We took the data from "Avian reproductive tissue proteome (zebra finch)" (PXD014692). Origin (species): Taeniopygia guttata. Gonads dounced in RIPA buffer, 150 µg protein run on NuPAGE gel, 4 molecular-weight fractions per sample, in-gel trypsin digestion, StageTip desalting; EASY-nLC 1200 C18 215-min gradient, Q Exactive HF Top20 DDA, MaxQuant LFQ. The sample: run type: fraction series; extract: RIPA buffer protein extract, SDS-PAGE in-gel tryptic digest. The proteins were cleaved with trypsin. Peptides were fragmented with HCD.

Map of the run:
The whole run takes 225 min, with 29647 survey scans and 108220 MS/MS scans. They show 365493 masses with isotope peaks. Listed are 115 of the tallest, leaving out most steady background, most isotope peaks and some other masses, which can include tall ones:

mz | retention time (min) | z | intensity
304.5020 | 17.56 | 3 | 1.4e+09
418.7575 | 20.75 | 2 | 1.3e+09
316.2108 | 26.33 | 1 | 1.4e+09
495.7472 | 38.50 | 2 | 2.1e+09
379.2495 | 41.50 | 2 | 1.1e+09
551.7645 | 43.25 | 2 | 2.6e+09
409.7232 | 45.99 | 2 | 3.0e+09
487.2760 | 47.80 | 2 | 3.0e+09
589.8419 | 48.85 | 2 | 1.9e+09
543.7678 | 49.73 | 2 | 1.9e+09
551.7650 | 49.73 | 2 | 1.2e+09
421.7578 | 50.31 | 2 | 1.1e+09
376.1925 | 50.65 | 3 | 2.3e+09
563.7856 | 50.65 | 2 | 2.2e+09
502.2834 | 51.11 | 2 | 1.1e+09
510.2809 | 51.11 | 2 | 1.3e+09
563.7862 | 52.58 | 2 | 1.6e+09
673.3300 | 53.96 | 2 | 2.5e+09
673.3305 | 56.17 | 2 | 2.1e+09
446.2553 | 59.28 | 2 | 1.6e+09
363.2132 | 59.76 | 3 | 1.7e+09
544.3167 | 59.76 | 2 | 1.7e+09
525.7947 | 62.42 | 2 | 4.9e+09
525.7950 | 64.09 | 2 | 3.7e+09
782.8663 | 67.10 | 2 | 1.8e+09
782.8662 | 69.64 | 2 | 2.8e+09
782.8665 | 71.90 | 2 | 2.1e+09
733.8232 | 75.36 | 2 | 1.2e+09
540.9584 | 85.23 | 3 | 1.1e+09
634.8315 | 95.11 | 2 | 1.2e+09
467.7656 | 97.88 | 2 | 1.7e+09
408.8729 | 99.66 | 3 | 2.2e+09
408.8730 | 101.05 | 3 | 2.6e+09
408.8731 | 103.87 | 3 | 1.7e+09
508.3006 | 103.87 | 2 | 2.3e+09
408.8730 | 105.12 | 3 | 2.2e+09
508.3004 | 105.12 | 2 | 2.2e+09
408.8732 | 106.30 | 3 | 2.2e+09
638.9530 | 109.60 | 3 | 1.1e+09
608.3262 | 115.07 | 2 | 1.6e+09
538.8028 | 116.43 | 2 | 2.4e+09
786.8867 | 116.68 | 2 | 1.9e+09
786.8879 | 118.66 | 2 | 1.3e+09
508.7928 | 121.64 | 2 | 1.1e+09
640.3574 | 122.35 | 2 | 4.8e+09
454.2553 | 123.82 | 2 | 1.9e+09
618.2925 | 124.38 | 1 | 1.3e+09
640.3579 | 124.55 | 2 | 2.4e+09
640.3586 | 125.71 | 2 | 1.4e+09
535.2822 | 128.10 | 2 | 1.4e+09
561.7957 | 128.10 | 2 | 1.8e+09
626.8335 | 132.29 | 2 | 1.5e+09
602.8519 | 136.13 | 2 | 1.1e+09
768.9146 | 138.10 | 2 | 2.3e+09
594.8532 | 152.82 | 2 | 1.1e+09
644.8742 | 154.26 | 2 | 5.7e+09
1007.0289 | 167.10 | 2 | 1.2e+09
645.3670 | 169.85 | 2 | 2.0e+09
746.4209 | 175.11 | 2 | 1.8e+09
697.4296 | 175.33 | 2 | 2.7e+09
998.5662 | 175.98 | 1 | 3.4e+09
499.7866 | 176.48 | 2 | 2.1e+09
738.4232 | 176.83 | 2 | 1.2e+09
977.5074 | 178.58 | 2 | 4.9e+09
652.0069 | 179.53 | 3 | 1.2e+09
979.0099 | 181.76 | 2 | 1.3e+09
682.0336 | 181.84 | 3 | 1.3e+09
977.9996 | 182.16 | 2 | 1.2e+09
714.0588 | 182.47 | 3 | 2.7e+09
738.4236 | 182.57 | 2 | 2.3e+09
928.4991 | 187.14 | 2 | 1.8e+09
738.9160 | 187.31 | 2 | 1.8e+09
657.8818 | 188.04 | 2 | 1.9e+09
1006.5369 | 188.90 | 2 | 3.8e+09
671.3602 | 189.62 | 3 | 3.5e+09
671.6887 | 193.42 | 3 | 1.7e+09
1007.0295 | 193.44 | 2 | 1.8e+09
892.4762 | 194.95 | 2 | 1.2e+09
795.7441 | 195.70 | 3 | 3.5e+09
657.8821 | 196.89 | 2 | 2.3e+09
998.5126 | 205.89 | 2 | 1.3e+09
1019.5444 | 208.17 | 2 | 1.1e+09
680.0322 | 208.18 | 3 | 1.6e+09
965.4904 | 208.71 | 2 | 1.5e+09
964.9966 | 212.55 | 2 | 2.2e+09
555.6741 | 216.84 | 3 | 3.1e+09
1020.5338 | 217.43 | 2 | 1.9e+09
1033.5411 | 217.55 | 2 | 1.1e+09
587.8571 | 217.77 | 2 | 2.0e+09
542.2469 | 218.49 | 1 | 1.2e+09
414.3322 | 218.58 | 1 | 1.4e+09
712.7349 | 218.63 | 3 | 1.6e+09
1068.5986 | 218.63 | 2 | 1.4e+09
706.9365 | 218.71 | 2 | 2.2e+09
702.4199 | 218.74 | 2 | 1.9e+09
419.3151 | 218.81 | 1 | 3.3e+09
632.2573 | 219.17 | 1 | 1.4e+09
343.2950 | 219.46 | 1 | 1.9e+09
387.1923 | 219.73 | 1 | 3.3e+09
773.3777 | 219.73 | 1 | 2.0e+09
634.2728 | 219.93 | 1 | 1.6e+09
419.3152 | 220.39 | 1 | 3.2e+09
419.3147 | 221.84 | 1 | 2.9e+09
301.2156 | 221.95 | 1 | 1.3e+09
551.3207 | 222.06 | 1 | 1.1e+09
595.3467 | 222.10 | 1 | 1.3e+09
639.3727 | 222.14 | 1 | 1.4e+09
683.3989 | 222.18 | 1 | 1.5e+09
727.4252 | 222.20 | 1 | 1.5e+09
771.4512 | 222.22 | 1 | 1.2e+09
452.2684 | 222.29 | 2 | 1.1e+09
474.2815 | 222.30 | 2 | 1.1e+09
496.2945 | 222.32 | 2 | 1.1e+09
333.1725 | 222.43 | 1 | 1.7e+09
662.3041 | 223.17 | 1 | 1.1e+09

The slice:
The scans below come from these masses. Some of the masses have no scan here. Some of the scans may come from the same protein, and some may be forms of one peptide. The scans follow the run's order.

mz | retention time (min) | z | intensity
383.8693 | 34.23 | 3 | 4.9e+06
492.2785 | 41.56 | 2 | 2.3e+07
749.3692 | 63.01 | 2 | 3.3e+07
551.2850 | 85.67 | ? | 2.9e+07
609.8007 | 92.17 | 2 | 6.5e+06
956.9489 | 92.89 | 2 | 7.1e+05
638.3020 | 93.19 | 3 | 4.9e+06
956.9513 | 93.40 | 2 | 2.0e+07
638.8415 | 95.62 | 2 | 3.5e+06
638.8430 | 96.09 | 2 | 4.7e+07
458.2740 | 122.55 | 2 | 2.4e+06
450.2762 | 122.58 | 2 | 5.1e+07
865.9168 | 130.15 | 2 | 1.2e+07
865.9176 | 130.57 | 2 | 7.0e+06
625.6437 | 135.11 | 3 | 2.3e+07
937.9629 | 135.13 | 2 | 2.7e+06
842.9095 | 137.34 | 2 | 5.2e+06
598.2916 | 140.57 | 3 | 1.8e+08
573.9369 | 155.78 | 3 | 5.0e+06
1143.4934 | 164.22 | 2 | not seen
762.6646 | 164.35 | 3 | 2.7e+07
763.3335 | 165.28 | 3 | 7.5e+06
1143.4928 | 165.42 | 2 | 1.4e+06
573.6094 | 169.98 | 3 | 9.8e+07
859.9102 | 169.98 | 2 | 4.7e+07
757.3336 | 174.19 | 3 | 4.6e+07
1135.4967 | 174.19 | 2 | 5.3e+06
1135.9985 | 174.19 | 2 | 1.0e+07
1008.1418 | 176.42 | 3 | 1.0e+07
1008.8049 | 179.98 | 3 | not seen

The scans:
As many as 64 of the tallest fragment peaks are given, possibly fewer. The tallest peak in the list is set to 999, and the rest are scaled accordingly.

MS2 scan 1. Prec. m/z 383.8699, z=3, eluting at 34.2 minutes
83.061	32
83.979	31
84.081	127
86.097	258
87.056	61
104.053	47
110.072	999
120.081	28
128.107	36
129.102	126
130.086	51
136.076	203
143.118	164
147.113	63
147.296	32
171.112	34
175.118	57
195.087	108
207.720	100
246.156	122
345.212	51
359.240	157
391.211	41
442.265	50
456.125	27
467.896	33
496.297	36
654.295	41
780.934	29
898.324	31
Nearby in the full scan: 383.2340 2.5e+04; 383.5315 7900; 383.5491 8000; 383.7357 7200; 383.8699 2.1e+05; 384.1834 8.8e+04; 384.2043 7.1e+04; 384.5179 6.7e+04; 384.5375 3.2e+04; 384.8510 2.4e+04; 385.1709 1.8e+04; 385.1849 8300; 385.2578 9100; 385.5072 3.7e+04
Ion assignments: 175.118 y1 | 246.156 y2 | 359.240 y3 | 496.297 y4 | 195.087 b2 | 654.295 b6 | 391.211 b4-H2O | 143.118 GI-CO internal | 171.112 GI internal | 86.097 Imm-L/I | 87.056 Imm-N | 104.053 Imm-M | 110.072 Imm-H
Best candidate: HGITMNHIAR (high)
Protein: Low molecular weight phosphotyrosine protein phosphatase (ACP1, A0A674H2C2)

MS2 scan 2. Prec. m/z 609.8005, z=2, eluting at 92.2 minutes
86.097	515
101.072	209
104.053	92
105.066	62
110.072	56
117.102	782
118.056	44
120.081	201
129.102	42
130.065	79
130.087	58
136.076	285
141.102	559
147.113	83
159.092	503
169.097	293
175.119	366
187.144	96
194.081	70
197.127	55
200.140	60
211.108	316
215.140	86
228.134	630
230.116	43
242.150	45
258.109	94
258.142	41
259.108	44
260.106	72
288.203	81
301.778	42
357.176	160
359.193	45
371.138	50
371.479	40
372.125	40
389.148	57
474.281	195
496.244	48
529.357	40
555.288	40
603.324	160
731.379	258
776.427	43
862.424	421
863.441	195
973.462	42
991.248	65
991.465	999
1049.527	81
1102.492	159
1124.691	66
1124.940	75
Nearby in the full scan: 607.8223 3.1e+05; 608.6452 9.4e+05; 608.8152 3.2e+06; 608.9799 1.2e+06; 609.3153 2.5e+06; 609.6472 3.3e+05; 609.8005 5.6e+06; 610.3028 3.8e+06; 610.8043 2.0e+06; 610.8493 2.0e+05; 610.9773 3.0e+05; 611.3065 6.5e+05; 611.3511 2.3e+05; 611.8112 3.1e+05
Ion assignments: 175.119 y1 | 288.203 y2 | 474.281 y3 | 603.324 y4 | 731.379 y5 | 862.424 y6 | 991.465 y7 | 228.134 b2 | 357.176 b3 | 973.462 y7-H2O | 1102.492 y8-NH3 | 211.108 b2-NH3 | 200.140 a2 | 258.109 QE internal | 260.106 MQ internal | 371.138 QEM-H2O internal | 389.148 QEM internal | 86.097 Imm-L/I | 101.072 Imm-Q | 104.053 Imm-M | 159.092 Imm-W
Best candidate: VQEMQEWLR (high)
Protein: Acylphosphatase (B5G0Y5)

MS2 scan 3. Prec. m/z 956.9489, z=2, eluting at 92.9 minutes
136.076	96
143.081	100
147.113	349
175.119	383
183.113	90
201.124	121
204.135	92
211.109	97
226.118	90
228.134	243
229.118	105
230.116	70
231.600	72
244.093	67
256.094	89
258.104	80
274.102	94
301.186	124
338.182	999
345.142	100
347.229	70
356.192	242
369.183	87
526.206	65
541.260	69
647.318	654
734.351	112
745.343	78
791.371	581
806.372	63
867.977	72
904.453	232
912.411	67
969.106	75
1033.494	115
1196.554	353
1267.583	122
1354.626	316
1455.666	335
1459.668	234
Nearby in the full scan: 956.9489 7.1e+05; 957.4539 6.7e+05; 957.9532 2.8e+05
Ion assignments: 175.119 y1 | 338.182 y2 | 647.318 y5 | 734.351 y6 | 791.371 y7 | 904.453 y8 | 1033.494 y9 | 1196.554 y10 | 1267.583 y11 | 1354.626 y12 | 1455.666 y13 | 229.118 b2 | 211.109 b2-H2O | 369.183 b4-H2O | 541.260 b6-H2O | 201.124 a2 | 143.081 AA internal | 256.094 DSA-H2O internal | 274.102 DSA internal | 345.142 DSAA internal | 136.076 Imm-Y
Best candidate: IDSAATSAYEIGSPPDYR (high)
Protein: Low molecular weight phosphotyrosine protein phosphatase (ACP1, A0A674H2C2)

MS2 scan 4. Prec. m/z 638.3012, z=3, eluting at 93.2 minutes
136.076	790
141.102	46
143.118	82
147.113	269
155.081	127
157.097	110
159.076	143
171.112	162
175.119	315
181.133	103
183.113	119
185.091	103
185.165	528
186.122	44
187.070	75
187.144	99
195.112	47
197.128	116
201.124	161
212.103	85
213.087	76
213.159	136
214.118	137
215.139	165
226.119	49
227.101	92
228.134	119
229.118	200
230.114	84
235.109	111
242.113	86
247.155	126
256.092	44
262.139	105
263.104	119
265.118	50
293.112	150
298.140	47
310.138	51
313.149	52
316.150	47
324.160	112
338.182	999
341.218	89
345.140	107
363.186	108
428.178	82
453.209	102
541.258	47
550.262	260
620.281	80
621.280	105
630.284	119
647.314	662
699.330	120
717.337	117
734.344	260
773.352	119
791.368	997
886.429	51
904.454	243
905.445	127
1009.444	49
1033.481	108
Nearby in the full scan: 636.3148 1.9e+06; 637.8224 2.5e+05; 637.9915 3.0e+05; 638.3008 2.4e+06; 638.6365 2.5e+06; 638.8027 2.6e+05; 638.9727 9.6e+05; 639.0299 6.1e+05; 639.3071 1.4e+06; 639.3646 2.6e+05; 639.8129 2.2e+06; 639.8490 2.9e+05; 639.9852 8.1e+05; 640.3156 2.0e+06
Same neutral mass as scan 3, at another charge and at about the same time. Shared peaks include that scan's b2, y1, y2, y5, y6, y7, y8 and y9.
Ion assignments: 175.119 y1 | 338.182 y2 | 453.209 y3 | 550.262 y4 | 647.314 y5 | 324.160 y5++ | 734.344 y6 | 791.368 y7 | 904.454 y8 | 1033.481 y9 | 229.118 b2 | 316.150 b3 | 717.337 b8 | 1009.444 b10 | 630.284 y5-NH3 | 773.352 y7-H2O | 886.429 y8-H2O | 298.140 b3-H2O | 541.258 b6-H2O | 699.330 b8-H2O | 201.124 a2 | 143.118 IG-CO internal | 157.097 SP-CO internal | 159.076 SA internal | 171.112 IG internal | 185.091 SP internal | 195.112 PP internal | 212.103 SAA-H2O internal | 213.087 PD internal | 230.114 SAA internal | 235.109 AY internal | 242.113 GSP internal | 265.118 YE-CO internal | 293.112 YE internal | 310.138 PPD internal | 345.140 DSAA internal | 136.076 Imm-Y
Best candidate: IDSAATSAYEIGSPPDYR (high)
Protein: Low molecular weight phosphotyrosine protein phosphatase (ACP1, A0A674H2C2)

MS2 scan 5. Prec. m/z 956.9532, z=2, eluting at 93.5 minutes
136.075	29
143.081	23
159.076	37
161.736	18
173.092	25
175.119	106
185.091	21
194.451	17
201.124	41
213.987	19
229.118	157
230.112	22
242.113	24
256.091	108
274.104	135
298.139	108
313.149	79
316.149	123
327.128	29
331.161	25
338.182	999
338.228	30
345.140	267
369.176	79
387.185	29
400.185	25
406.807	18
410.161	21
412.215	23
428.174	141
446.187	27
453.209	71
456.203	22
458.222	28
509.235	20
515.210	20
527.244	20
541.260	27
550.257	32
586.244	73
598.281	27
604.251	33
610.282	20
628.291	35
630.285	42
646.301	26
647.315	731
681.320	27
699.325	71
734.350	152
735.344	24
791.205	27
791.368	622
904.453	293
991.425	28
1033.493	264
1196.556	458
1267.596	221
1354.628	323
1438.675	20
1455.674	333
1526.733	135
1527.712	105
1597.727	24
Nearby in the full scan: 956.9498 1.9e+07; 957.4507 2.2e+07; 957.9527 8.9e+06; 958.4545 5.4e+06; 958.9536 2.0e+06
The same precursor as scan 3. The peaks in common include that scan's y6, y7, y8, y9, y10, y11, y12 and y13.
Ion assignments: 175.119 y1 | 338.182 y2 | 453.209 y3 | 550.257 y4 | 647.315 y5 | 734.350 y6 | 791.368 y7 | 904.453 y8 | 1033.493 y9 | 1196.556 y10 | 1267.596 y11 | 1354.628 y12 | 1455.674 y13 | 229.118 b2 | 316.149 b3 | 387.185 b4 | 458.222 b5 | 646.301 b7 | 630.285 y5-NH3 | 298.139 b3-H2O | 369.176 b4-H2O | 541.260 b6-H2O | 628.291 b7-H2O | 699.325 b8-H2O | 991.425 b10-H2O | 201.124 a2 | 143.081 AA internal | 159.076 SA internal | 173.092 AT internal | 185.091 SP internal | 230.112 SAA internal | 242.113 GSP internal | 256.091 DSA-H2O internal | 274.104 DSA internal | 331.161 SAAT internal | 345.140 DSAA internal | 136.075 Imm-Y
Best candidate: IDSAATSAYEIGSPPDYR (high)
Protein: Low molecular weight phosphotyrosine protein phosphatase (ACP1, A0A674H2C2)

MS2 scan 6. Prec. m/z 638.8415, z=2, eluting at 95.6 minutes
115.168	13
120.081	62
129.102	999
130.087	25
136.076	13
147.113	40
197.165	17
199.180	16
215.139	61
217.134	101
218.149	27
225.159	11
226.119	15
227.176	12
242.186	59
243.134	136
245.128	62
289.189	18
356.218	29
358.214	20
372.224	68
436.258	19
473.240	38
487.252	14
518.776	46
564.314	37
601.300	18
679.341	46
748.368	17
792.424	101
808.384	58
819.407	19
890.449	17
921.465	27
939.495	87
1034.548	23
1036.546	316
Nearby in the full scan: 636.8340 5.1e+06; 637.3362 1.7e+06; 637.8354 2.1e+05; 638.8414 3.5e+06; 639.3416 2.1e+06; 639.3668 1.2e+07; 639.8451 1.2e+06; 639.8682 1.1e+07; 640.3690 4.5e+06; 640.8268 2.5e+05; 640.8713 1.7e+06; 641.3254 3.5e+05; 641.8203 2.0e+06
Ion assignments: 147.113 y1 | 372.224 y3 | 487.252 y4 | 808.384 y7 | 921.465 y8 | 1034.548 y9 | 243.134 b2 | 356.218 b3 | 129.102 y1-H2O | 130.087 y1-NH3 | 215.139 a2 | 136.076 Imm-Y
Best candidate: IELLGTYDPQK (high)
Protein: Low molecular weight phosphotyrosine protein phosphatase (ACP1, A0A674H2C2)
Looks chimeric with: IKPFLDQFAAK, 2+, precursor 639.37. Ions: 218.149 y2 | 242.186 b2 | 289.189 y3 | 436.258 y4 | 564.314 y5 | 679.341 y6 | 792.424 y7 | 939.495 y8 | 1036.546 y9

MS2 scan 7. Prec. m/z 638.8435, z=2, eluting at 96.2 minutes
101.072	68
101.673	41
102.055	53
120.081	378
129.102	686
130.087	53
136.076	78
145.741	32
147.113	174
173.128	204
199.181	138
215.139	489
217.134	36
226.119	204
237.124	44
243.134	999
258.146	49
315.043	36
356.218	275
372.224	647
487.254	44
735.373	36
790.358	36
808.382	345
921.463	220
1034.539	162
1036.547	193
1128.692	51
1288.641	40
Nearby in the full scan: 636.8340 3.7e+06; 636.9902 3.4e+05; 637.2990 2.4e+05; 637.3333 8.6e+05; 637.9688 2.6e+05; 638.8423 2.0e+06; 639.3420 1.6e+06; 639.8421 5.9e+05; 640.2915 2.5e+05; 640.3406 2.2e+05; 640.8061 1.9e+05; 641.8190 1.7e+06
Same precursor as scan 6. Recurring here: scan 6's b2, b3, y1, y3, y4, y7 and y8.
Ion assignments: 147.113 y1 | 372.224 y3 | 487.254 y4 | 808.382 y7 | 921.463 y8 | 243.134 b2 | 356.218 b3 | 129.102 y1-H2O | 130.087 y1-NH3 | 258.146 y2-NH3 | 215.139 a2 | 226.119 PQ internal | 101.072 Imm-Q | 102.055 Imm-E | 136.076 Imm-Y
Best candidate: IELLGTYDPQK (high)
Protein: Low molecular weight phosphotyrosine protein phosphatase (ACP1, A0A674H2C2)

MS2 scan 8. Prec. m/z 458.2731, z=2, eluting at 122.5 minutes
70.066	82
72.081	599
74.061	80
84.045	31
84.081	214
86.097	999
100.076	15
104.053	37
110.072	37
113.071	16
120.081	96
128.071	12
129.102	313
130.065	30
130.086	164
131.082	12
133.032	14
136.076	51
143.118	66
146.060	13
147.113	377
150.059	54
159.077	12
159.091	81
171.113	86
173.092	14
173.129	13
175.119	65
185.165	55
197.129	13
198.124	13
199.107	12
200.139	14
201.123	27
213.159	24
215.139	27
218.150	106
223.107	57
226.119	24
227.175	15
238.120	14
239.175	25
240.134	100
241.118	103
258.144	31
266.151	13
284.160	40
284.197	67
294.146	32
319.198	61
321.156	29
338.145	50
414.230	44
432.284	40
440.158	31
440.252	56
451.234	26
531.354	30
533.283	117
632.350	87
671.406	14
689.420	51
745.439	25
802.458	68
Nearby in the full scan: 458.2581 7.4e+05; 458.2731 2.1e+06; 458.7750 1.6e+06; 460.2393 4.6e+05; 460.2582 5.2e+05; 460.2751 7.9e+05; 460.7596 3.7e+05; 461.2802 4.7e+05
Ion assignments: 175.119 y1 | 533.283 y4 | 632.350 y5 | 745.439 y6 | 802.458 y7 | 171.113 b2 | 284.197 b3 | 143.118 a2 | 185.165 LV-CO internal | 213.159 LV internal | 72.081 Imm-V | 86.097 Imm-L/I | 159.091 Imm-W
Best candidate: LGLVGW[Oxidation]VR (low)
Protein: Acylphosphatase (B5G0Y5), if the peptide is right

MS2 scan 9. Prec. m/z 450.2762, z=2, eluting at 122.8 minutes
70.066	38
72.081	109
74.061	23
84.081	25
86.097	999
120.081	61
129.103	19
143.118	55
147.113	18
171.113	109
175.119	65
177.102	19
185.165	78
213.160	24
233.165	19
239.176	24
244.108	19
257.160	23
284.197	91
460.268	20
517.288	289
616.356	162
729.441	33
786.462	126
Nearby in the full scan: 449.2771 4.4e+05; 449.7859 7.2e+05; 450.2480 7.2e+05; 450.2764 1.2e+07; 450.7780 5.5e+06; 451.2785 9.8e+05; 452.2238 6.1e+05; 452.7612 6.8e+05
Ion assignments: 175.119 y1 | 460.268 y3 | 517.288 y4 | 616.356 y5 | 729.441 y6 | 786.462 y7 | 171.113 b2 | 284.197 b3 | 257.160 y2-NH3 | 143.118 a2 | 185.165 LV-CO internal | 213.160 LV internal | 244.108 GW internal | 72.081 Imm-V | 86.097 Imm-L/I
Best candidate: LGLVGWVR (high)
Protein: Acylphosphatase (B5G0Y5)

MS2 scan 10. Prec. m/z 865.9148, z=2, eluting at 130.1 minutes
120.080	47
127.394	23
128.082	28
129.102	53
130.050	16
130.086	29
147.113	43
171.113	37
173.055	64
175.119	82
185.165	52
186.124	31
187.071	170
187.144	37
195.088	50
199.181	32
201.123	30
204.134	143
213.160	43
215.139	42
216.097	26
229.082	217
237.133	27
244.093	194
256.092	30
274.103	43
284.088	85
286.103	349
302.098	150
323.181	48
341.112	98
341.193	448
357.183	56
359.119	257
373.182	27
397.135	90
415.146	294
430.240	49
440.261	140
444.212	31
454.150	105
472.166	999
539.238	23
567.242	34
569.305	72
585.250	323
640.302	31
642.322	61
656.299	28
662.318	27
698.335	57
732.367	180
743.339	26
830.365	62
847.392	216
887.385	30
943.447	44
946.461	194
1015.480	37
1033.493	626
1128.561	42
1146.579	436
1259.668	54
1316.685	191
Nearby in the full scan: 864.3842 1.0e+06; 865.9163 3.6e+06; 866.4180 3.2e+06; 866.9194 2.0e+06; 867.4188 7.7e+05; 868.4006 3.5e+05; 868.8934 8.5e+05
Ion assignments: 147.113 y1 | 204.134 y2 | 341.193 y3 | 440.261 y4 | 569.305 y5 | 732.367 y6 | 847.392 y7 | 946.461 y8 | 1033.493 y9 | 1146.579 y10 | 1259.668 y11 | 1316.685 y12 | 229.082 b2 | 286.103 b3 | 415.146 b4 | 472.166 b5 | 585.250 b6 | 698.335 b7 | 129.102 y1-H2O | 130.086 y1-NH3 | 186.124 y2-H2O | 323.181 y3-H2O | 830.365 y7-NH3 | 1015.480 y9-H2O | 1128.561 y10-H2O | 397.135 b4-H2O | 567.242 b6-H2O | 171.113 GL internal | 173.055 DG internal | 187.071 GE internal | 195.088 HG internal | 201.123 LS internal | 237.133 VH internal | 244.093 GEG internal | 284.088 DGE-H2O internal | 302.098 DGE internal | 359.119 DGEG internal
Best candidate: [Acetyl]-ADGEGLLSVDYEVHGK (high)
Protein: Acylphosphatase (B5G0Y5)

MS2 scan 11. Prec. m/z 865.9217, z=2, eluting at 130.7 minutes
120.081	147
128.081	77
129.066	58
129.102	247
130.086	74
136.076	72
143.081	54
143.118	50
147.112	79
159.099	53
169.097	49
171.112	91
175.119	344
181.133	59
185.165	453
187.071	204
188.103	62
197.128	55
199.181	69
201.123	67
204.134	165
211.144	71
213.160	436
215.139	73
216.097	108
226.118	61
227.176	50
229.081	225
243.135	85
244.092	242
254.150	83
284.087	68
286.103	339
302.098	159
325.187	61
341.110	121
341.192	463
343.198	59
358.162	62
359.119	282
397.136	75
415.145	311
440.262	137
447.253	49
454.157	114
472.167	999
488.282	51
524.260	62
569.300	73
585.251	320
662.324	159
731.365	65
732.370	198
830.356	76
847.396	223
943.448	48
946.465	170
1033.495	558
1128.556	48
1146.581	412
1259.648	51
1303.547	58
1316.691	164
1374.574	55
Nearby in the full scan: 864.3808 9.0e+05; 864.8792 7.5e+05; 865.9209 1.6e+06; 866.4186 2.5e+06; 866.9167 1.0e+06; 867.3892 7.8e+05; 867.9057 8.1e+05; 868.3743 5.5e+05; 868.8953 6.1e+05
The same precursor as scan 10. The peaks in common include that scan's y5, y6, y7, y8, y9, y10, y11 and y12.
Ion assignments: 147.112 y1 | 204.134 y2 | 341.192 y3 | 440.262 y4 | 569.300 y5 | 732.370 y6 | 847.396 y7 | 946.465 y8 | 1033.495 y9 | 1146.581 y10 | 1259.648 y11 | 1316.691 y12 | 229.081 b2 | 286.103 b3 | 415.145 b4 | 472.167 b5 | 585.251 b6 | 129.102 y1-H2O | 130.086 y1-NH3 | 1128.556 y10-H2O | 397.136 b4-H2O | 454.157 b5-H2O | 143.118 GL-CO internal | 171.112 GL internal | 187.071 GE internal | 199.181 LL-CO internal | 201.123 LS internal | 227.176 LL internal | 244.092 GEG internal | 284.087 DGE-H2O internal | 302.098 DGE internal | 359.119 DGEG internal | 136.076 Imm-Y
Best candidate: [Acetyl]-ADGEGLLSVDYEVHGK (fairly high)
Protein: Acylphosphatase (B5G0Y5)

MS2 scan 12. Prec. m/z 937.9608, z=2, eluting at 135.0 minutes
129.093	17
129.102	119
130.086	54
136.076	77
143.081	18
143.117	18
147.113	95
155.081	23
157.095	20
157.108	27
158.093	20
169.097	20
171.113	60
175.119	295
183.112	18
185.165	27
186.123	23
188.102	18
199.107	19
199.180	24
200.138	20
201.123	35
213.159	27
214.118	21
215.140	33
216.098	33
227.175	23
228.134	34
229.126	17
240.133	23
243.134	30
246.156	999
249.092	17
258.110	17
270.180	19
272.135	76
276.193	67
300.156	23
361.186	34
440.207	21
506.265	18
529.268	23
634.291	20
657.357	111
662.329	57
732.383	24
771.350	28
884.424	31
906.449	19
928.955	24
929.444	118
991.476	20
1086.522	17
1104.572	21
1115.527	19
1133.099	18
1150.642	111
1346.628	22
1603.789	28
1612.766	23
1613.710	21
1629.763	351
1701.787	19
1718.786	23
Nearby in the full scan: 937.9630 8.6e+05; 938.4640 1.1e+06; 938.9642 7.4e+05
Ion assignments: 175.119 y1 | 246.156 y2 | 361.186 y3 | 991.476 y8 | 1104.572 y9 | 1603.789 y13 | 1718.786 y14 | 272.135 b2 | 634.291 b5 | 771.350 b6 | 884.424 b7 | 1086.522 b9 | 1629.763 b13 | 157.108 y1-H2O | 158.093 y1-NH3 | 229.126 y2-NH3 | 1701.787 y14-NH3 | 1612.766 b13-NH3 | 928.955 p-H2O++ | 929.444 p-NH3++ | 215.140 LT internal | 243.134 LE internal
Best candidate: RDTFNHLTTWLEDAR (high)
Protein: RAB2A, member RAS oncogene family (RAB2A, A0A674HPU3)

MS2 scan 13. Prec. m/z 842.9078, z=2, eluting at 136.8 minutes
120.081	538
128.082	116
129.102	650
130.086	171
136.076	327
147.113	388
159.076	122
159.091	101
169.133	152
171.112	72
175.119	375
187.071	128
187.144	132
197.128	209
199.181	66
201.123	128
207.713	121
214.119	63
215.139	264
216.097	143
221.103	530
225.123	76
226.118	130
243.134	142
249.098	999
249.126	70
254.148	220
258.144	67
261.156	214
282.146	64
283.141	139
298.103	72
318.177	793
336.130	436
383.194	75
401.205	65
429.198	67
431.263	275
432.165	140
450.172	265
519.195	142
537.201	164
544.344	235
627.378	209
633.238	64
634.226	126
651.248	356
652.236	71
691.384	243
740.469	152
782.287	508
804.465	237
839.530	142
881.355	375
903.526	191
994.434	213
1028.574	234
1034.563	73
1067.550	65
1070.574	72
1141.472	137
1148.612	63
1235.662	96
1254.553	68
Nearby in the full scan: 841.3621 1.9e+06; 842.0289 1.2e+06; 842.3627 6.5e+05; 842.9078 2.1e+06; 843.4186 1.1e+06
Ion assignments: 147.113 y1 | 261.156 y2 | 318.177 y3 | 431.263 y4 | 544.344 y5 | 691.384 y6 | 804.465 y7 | 903.526 y8 | 1034.563 y9 | 1148.612 y10 | 1235.662 y11 | 249.098 b2 | 336.130 b3 | 450.172 b4 | 537.201 b5 | 651.248 b6 | 782.287 b7 | 881.355 b8 | 994.434 b9 | 1141.472 b10 | 1254.553 b11 | 129.102 y1-H2O | 130.086 y1-NH3 | 627.378 y6-CH4SO | 740.469 y7-CH4SO | 839.530 y8-CH4SO | 432.165 b4-H2O | 519.195 b5-H2O | 633.238 b6-H2O | 634.226 b6-NH3 | 221.103 a2 | 171.112 IG internal
Best candidate: [Gln->pyro-Glu]-QHSNSNMVIM[Oxidation]LIGNK (high)
Protein: RAB2A, member RAS oncogene family (RAB2A, A0A674HPU3)

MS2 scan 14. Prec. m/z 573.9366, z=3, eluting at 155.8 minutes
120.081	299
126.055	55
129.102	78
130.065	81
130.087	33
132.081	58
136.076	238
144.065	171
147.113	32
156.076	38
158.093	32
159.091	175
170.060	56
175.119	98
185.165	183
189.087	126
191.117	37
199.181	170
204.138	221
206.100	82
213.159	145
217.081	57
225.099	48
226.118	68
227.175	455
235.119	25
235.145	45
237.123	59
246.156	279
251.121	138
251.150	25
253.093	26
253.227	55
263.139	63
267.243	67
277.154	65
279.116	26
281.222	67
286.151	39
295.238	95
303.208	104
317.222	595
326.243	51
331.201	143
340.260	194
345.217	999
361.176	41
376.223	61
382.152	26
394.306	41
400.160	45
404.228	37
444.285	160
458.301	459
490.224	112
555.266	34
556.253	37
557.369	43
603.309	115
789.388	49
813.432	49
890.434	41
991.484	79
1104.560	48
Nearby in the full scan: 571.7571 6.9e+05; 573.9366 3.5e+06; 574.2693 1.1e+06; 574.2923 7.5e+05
Relative to scan 12, the neutral mass is about 155.12 Da lighter. Recurring here: scan 12's y1, y2, y8 and y9.
Ion assignments: 175.119 y1 | 246.156 y2 | 490.224 y4 | 603.309 y5 | 789.388 y6 | 890.434 y7 | 991.484 y8 | 1104.560 y9 | 217.081 b2 | 158.093 y1-NH3 | 189.087 a2 | 400.160 FN[Deamidated]H internal | 120.081 Imm-F | 159.091 Imm-W
Best candidate: DTFN[Deamidated]HLTTWLEDAR (fairly high)
Protein: RAB2A, member RAS oncogene family (RAB2A, A0A674HPU3)

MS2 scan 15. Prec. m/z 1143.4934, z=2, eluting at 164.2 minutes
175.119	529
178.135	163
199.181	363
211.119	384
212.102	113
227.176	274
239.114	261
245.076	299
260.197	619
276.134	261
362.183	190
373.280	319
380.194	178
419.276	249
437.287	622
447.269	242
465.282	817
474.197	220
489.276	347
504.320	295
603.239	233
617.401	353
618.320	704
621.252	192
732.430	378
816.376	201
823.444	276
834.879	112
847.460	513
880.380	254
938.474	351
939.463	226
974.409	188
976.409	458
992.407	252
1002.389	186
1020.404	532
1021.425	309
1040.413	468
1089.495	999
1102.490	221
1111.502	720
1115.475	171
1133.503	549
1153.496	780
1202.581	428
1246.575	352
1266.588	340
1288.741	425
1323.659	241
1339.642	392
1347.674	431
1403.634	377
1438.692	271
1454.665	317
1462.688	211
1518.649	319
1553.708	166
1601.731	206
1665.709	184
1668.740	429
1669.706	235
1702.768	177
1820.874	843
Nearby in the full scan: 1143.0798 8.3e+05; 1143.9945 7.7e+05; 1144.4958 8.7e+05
Ion assignments: 175.119 y1 | 489.276 y4 | 618.320 y5 | 880.380 y7 | 1040.413 y8 | 1153.496 y9 | 1266.588 y10 | 1403.634 y11 | 1518.649 y12 | 245.076 b2 | 621.252 b5 | 1020.404 b8 | 1246.575 b10 | 976.409 y8-CH4SO | 1089.495 y9-CH4SO | 1202.581 y10-CH4SO | 1339.642 y11-CH4SO | 1454.665 y12-CH4SO | 1601.731 y13-CH4SO | 603.239 b5-H2O | 1002.389 b8-H2O | 1115.475 b9-H2O | 992.407 a8
Best candidate: EDFQTFDHILC[Carbamidomethyl]M[Oxidation]DESNLR (high)
Protein: Low molecular weight phosphotyrosine protein phosphatase (ACP1, A0A674H2C2)

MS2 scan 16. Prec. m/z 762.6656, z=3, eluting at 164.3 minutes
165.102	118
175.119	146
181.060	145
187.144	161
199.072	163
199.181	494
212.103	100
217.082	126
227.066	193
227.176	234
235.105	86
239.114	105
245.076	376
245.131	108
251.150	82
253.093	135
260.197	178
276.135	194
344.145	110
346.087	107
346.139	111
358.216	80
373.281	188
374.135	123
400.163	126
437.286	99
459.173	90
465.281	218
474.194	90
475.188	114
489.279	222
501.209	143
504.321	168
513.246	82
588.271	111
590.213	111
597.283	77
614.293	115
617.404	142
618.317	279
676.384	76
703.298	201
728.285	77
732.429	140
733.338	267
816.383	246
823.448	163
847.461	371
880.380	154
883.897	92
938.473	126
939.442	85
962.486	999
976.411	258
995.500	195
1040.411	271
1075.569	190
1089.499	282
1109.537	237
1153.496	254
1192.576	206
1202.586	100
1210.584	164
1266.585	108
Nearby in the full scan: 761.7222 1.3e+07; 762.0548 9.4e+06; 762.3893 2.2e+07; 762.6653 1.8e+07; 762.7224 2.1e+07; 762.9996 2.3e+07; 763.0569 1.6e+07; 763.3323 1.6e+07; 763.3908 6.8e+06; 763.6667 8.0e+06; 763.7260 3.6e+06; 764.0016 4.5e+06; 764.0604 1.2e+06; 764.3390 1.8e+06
Same neutral mass as scan 15, in a different charge state and at about the same time. The peaks in common include that scan's b2, y1, y4, y5, y7, y8, y9 and y10.
Ion assignments: 175.119 y1 | 489.279 y4 | 618.317 y5 | 733.338 y6 | 880.380 y7 | 1040.411 y8 | 1153.496 y9 | 1266.585 y10 | 883.897 y14++ | 245.076 b2 | 816.383 y7-CH4SO | 976.411 y8-CH4SO | 1089.499 y9-CH4SO | 1202.586 y10-CH4SO | 227.066 b2-H2O | 374.135 b3-H2O | 217.082 a2 | 400.163 FDH internal | 501.209 TFDH internal | 513.246 FDHI internal
Best candidate: EDFQTFDHILC[Carbamidomethyl]M[Oxidation]DESNLR (high)
Protein: Low molecular weight phosphotyrosine protein phosphatase (ACP1, A0A674H2C2)

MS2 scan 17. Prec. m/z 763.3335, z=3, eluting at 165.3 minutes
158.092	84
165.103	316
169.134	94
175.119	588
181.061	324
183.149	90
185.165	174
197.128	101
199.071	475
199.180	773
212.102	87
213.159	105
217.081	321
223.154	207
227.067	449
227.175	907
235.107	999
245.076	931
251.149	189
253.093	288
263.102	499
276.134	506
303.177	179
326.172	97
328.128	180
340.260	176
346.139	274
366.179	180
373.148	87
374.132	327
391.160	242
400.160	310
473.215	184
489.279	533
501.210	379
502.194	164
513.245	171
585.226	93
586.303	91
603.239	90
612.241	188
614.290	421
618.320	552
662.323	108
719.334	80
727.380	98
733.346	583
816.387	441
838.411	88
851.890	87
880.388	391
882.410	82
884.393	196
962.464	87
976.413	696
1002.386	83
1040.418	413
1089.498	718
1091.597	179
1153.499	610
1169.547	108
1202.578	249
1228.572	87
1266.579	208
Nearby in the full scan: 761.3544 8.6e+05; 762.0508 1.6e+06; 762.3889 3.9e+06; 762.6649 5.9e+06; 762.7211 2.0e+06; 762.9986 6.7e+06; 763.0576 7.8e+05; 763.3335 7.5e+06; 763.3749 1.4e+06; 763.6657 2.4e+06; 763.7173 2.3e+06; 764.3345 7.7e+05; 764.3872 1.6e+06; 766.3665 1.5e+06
Ion assignments: 175.119 y1 | 489.279 y4 | 618.320 y5 | 733.346 y6 | 880.388 y7 | 1040.418 y8 | 1153.499 y9 | 1266.579 y10 | 245.076 b2 | 158.092 y1-NH3 | 816.387 y7-CH4SO | 976.413 y8-CH4SO | 1089.498 y9-CH4SO | 1202.578 y10-CH4SO | 227.067 b2-H2O | 374.132 b3-H2O | 502.194 b4-H2O | 603.239 b5-H2O | 1002.386 b8-H2O | 1228.572 b10-H2O | 217.081 a2 | 366.179 DHI internal | 391.160 DFQ internal | 400.160 FDH internal | 501.210 TFDH internal | 513.245 FDHI internal
Best candidate: EDFQTFDHILC[Carbamidomethyl]M[Oxidation]DESNLR selected as M+2 (high)
Protein: Low molecular weight phosphotyrosine protein phosphatase (ACP1, A0A674H2C2)

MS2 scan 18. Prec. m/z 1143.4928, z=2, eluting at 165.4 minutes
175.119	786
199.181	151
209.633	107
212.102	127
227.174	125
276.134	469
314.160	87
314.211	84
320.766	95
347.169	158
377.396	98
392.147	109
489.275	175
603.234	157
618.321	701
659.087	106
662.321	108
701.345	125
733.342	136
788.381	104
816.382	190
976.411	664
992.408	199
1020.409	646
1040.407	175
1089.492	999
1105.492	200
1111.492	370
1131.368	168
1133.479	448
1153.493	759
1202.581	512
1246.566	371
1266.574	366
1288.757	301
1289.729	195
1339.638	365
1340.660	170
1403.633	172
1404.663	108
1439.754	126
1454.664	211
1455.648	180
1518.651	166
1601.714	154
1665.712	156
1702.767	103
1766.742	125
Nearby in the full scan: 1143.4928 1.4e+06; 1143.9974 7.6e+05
The same precursor as scan 15. Recurring here: scan 15's y1, y4, y5, y8, y9, y10, y11 and y12.
Ion assignments: 175.119 y1 | 489.275 y4 | 618.321 y5 | 733.342 y6 | 1040.407 y8 | 1153.493 y9 | 1266.574 y10 | 1403.633 y11 | 1518.651 y12 | 1665.712 y13 | 1766.742 y14 | 392.147 b3 | 1020.409 b8 | 1133.479 b9 | 1246.566 b10 | 816.382 y7-CH4SO | 976.411 y8-CH4SO | 1089.492 y9-CH4SO | 1202.581 y10-CH4SO | 1339.638 y11-CH4SO | 1454.664 y12-CH4SO | 1702.767 y14-CH4SO | 603.234 b5-H2O | 992.408 a8 | 1105.492 a9 | 1111.492 p-CH4SO++ | 199.181 IL-CO internal | 227.174 IL internal | 276.134 FQ internal
Best candidate: EDFQTFDHILC[Carbamidomethyl]M[Oxidation]DESNLR (high)
Protein: Low molecular weight phosphotyrosine protein phosphatase (ACP1, A0A674H2C2)

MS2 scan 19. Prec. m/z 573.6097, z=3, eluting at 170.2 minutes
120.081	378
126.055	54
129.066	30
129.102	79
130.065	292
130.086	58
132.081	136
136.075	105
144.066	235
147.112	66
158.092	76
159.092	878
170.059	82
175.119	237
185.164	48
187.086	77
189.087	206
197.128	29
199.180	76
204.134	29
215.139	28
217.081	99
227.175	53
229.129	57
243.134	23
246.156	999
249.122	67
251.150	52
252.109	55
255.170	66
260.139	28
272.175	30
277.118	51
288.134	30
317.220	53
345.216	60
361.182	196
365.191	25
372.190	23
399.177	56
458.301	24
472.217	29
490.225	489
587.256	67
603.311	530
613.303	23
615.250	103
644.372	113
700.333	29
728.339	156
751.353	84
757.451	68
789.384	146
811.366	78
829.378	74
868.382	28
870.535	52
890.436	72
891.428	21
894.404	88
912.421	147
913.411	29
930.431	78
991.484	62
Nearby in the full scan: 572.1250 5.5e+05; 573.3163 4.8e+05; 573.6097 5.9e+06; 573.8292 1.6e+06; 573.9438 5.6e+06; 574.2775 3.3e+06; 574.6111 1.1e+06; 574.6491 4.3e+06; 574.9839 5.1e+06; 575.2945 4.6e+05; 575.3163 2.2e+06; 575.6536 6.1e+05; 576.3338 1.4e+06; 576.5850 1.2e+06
Compared with scan 14, the neutral mass is about 0.98 Da lighter. Shared peaks include that scan's b2, y1, y2, y4, y5, y6, y7 and y8.
Ion assignments: 175.119 y1 | 246.156 y2 | 361.182 y3 | 490.225 y4 | 603.311 y5 | 789.384 y6 | 890.436 y7 | 991.484 y8 | 217.081 b2 | 615.250 b5 | 728.339 b6 | 829.378 b7 | 930.431 b8 | 158.092 y1-NH3 | 229.129 y2-NH3 | 472.217 y4-H2O | 811.366 b7-H2O | 912.421 b8-H2O | 913.411 b8-NH3 | 189.087 a2 | 587.256 a5 | 197.128 LT-H2O internal | 215.139 LT internal | 243.134 LE internal | 249.122 TF internal | 251.150 HL internal | 252.109 NH internal | 260.139 TW-CO internal | 288.134 TW internal | 365.191 NHL internal | 399.177 FNH internal | 120.081 Imm-F | 159.092 Imm-W
Best candidate: DTFNHLTTWLEDAR (high)
Protein: RAB2A, member RAS oncogene family (RAB2A, A0A674HPU3)

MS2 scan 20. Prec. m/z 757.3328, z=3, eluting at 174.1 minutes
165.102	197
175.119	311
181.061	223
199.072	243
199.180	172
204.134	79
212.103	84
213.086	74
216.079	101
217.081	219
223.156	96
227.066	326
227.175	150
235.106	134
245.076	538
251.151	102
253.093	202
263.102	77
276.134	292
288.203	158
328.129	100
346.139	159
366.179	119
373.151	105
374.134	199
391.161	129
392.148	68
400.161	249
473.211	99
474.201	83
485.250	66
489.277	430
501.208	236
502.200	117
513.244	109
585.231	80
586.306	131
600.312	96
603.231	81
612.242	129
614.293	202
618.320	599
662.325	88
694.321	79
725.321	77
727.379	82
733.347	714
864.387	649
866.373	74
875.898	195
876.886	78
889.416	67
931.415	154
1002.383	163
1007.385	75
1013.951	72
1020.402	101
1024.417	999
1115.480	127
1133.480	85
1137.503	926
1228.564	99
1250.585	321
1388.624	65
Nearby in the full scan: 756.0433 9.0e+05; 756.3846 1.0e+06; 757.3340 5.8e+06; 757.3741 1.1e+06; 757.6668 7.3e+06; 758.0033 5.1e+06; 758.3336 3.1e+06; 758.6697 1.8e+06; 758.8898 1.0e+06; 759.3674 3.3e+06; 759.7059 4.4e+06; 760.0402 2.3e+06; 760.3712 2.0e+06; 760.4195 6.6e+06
Compared with scan 18, the neutral mass is about 15.99 Da lighter. Recurring here: scan 18's b3, b8, b9, y1, y4, y5 and y6. Shifted by that mass: scan 18's y8 to 1024.417, y9 to 1137.503, y10 to 1250.585.
Ion assignments: 175.119 y1 | 288.203 y2 | 489.277 y4 | 618.320 y5 | 733.347 y6 | 864.387 y7 | 1024.417 y8 | 1137.503 y9 | 1250.585 y10 | 694.321 y11++ | 875.898 y14++ | 245.076 b2 | 392.148 b3 | 1020.402 b8 | 1133.480 b9 | 600.312 y5-H2O | 1007.385 y8-NH3 | 931.415 y15-NH3++ | 227.066 b2-H2O | 374.134 b3-H2O | 1115.480 b9-H2O | 1228.564 b10-H2O | 217.081 a2 | 199.180 IL-CO internal | 223.156 HI-CO internal | 227.175 IL internal | 235.106 DF-CO internal | 251.151 HI internal | 253.093 DH internal | 263.102 DF internal | 276.134 FQ internal | 366.179 DHI internal | 391.161 DFQ internal | 400.161 FDH internal | 501.208 TFDH internal | 513.244 FDHI internal
Best candidate: EDFQTFDHILC[Carbamidomethyl]MDESNLR (high)
Protein: Low molecular weight phosphotyrosine protein phosphatase (ACP1, A0A674H2C2)

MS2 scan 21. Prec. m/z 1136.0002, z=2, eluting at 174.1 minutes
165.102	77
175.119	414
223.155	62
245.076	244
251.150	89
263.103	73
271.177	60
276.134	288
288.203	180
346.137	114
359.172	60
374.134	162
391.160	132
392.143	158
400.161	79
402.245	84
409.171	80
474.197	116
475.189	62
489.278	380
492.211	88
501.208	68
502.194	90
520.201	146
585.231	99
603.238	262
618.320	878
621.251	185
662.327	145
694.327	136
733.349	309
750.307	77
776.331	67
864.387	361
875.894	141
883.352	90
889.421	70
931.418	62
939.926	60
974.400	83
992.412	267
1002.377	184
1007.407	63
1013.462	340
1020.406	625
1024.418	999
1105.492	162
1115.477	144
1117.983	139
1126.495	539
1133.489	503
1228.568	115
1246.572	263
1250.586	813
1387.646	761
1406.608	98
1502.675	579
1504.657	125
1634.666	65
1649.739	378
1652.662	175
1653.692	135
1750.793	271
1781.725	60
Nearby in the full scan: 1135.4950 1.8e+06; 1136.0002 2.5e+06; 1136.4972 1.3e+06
Ion assignments: 175.119 y1 | 288.203 y2 | 402.245 y3 | 489.278 y4 | 618.320 y5 | 733.349 y6 | 864.387 y7 | 1024.418 y8 | 1250.586 y10 | 1387.646 y11 | 694.327 y11++ | 1502.675 y12 | 1649.739 y13 | 1750.793 y14 | 875.894 y14++ | 939.926 y15++ | 1013.462 y16++ | 245.076 b2 | 392.143 b3 | 520.201 b4 | 621.251 b5 | 883.352 b7 | 1020.406 b8 | 1133.489 b9 | 1246.572 b10 | 1406.608 b11 | 1652.662 b13 | 1781.725 b14 | 271.177 y2-NH3 | 931.418 y15-NH3++ | 374.134 b3-H2O | 502.194 b4-H2O | 603.238 b5-H2O | 750.307 b6-H2O | 1115.477 b9-H2O | 1228.568 b10-H2O | 1634.666 b13-H2O | 492.211 a4 | 992.412 a8 | 1105.492 a9 | 1126.495 p-H2O++ | 223.155 HI-CO internal | 251.150 HI internal | 263.103 DF internal | 276.134 FQ internal | 391.160 DFQ internal | 400.161 FDH internal | 501.208 TFDH internal
Best candidate: EDFQTFDHILC[Carbamidomethyl]MDESNLR selected as M+1 (high)
Protein: Low molecular weight phosphotyrosine protein phosphatase (ACP1, A0A674H2C2)

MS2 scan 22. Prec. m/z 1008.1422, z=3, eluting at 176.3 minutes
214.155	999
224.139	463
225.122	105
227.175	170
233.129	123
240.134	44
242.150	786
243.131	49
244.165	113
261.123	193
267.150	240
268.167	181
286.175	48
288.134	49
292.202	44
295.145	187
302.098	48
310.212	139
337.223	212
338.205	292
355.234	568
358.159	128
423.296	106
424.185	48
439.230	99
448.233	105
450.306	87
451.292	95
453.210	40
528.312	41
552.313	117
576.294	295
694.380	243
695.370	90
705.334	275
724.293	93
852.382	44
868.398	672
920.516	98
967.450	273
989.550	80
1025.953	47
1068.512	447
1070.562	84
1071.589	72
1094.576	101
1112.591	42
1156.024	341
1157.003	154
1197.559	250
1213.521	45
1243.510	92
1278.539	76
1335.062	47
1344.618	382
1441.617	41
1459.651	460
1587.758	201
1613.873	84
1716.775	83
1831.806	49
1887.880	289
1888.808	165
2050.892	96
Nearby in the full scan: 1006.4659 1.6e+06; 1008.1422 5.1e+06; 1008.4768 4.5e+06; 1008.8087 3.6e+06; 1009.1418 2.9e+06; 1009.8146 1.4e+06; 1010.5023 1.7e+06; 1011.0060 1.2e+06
Ion assignments: 448.233 y3 | 576.294 y4 | 705.334 y5 | 868.398 y6 | 967.450 y7 | 1068.512 y8 | 1197.559 y9 | 1344.618 y10 | 1459.651 y11 | 1587.758 y12 | 1716.775 y13 | 1887.880 y15 | 2050.892 y16 | 1025.953 y16++ | 1156.024 y18++ | 1213.521 y19++ | 242.150 b2 | 355.234 b3 | 1441.617 y11-H2O | 224.139 b2-H2O | 225.122 b2-NH3 | 337.223 b3-H2O | 338.205 b3-NH3 | 450.306 b4-H2O | 451.292 b4-NH3 | 694.380 b6-H2O | 695.370 b6-NH3 | 214.155 a2 | 227.175 LI internal | 233.129 PY-CO internal | 261.123 PY internal | 358.159 IED internal | 424.185 PYY internal | 724.293 PYYGNE internal
Best candidate: QLIIEDPYYGNEKDFETVYEQC[Carbamidomethyl]LR (high)
Protein: Low molecular weight phosphotyrosine protein phosphatase (ACP1, A0A674H2C2)

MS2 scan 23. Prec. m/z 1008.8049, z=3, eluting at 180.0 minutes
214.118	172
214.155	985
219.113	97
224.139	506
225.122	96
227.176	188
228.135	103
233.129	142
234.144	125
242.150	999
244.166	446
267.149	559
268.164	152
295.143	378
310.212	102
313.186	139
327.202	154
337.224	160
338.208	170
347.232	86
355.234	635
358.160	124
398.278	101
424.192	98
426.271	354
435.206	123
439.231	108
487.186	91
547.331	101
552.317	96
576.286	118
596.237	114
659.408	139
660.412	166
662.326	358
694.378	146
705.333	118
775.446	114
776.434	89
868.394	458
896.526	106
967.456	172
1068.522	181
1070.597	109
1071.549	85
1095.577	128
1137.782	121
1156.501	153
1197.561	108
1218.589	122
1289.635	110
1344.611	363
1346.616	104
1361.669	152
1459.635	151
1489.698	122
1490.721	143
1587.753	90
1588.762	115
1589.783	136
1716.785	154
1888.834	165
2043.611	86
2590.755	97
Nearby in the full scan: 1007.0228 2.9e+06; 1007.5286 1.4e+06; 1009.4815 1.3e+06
Ion assignments: 576.286 y4 | 705.333 y5 | 868.394 y6 | 967.456 y7 | 1068.522 y8 | 1197.561 y9 | 1344.611 y10 | 1459.635 y11 | 1587.753 y12 | 1716.785 y13 | 1888.834 y15 | 1156.501 y18++ | 242.150 b2 | 355.234 b3 | 224.139 b2-H2O | 225.122 b2-NH3 | 337.224 b3-H2O | 338.208 b3-NH3 | 694.378 b6-H2O | 214.155 a2 | 227.176 LI internal | 358.160 IED internal | 596.237 PYYGN[Deamidated] internal | 1588.762 y12 isotope
Best candidate: QLIIEDPYYGN[Deamidated]EKDFETVYEQC[Carbamidomethyl]LR selected as M+1 (fairly high)
Protein: Low molecular weight phosphotyrosine protein phosphatase (ACP1, A0A674H2C2)

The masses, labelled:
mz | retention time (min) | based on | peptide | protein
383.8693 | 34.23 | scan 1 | HGITMNHIAR | ACP1
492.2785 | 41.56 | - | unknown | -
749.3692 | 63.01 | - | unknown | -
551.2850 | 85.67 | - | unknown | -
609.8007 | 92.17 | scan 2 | VQEMQEWLR | Acylphosphatase (B5G0Y5)
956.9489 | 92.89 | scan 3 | IDSAATSAYEIGSPPDYR | ACP1
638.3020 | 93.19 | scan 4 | IDSAATSAYEIGSPPDYR | ACP1
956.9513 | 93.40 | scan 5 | IDSAATSAYEIGSPPDYR | ACP1
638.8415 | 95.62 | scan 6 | IELLGTYDPQK | ACP1
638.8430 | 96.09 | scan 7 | IELLGTYDPQK | ACP1
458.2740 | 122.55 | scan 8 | LGLVGW[Oxidation]VR (uncertain) | Acylphosphatase (B5G0Y5), if the peptide is right
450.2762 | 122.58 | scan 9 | LGLVGWVR | Acylphosphatase (B5G0Y5)
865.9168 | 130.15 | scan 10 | [Acetyl]-ADGEGLLSVDYEVHGK | Acylphosphatase (B5G0Y5)
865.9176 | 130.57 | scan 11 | [Acetyl]-ADGEGLLSVDYEVHGK | Acylphosphatase (B5G0Y5)
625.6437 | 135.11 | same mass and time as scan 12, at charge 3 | RDTFNHLTTWLEDAR | RAB2A
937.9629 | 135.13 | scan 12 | RDTFNHLTTWLEDAR | RAB2A
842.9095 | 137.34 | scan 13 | [Gln->pyro-Glu]-QHSNSNMVIM[Oxidation]LIGNK | RAB2A
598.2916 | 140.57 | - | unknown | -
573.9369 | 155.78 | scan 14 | DTFN[Deamidated]HLTTWLEDAR | RAB2A
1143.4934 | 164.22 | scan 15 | EDFQTFDHILC[Carbamidomethyl]M[Oxidation]DESNLR | ACP1
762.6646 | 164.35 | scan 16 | EDFQTFDHILC[Carbamidomethyl]M[Oxidation]DESNLR | ACP1
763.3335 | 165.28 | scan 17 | EDFQTFDHILC[Carbamidomethyl]M[Oxidation]DESNLR selected as M+2 | ACP1
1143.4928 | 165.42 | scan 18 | EDFQTFDHILC[Carbamidomethyl]M[Oxidation]DESNLR | ACP1
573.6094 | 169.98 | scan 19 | DTFNHLTTWLEDAR | RAB2A
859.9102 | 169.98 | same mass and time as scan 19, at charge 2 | DTFNHLTTWLEDAR | RAB2A
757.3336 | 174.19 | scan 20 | EDFQTFDHILC[Carbamidomethyl]MDESNLR | ACP1
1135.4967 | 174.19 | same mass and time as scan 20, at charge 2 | EDFQTFDHILC[Carbamidomethyl]MDESNLR | ACP1
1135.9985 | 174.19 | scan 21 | EDFQTFDHILC[Carbamidomethyl]MDESNLR selected as M+1 | ACP1
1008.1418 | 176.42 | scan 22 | QLIIEDPYYGNEKDFETVYEQC[Carbamidomethyl]LR | ACP1
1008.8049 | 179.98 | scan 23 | QLIIEDPYYGN[Deamidated]EKDFETVYEQC[Carbamidomethyl]LR selected as M+1 | ACP1

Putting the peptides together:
- Scans 1, 3, 4, 5, 6, 7, 15, 16, 17, 18, 20, 21, 22 and 23: 5 peptides of Low molecular weight phosphotyrosine protein phosphatase (ACP1, A0A674H2C2). These scans cover residues 151-168, 176-185, 190-207 and 223-257 of its 267 residues.
- Scans 2, 9, 10 and 11: 3 peptides of Acylphosphatase (B5G0Y5). These scans cover residues 2-17, 34-41 and 59-67 of its 99 residues. Scan 8 may belong here too.
- Scans 12, 13, 14 and 19: 3 peptides of RAB2A, member RAS oncogene family (RAB2A, A0A674HPU3). These scans cover residues 91-120 of its 212 residues.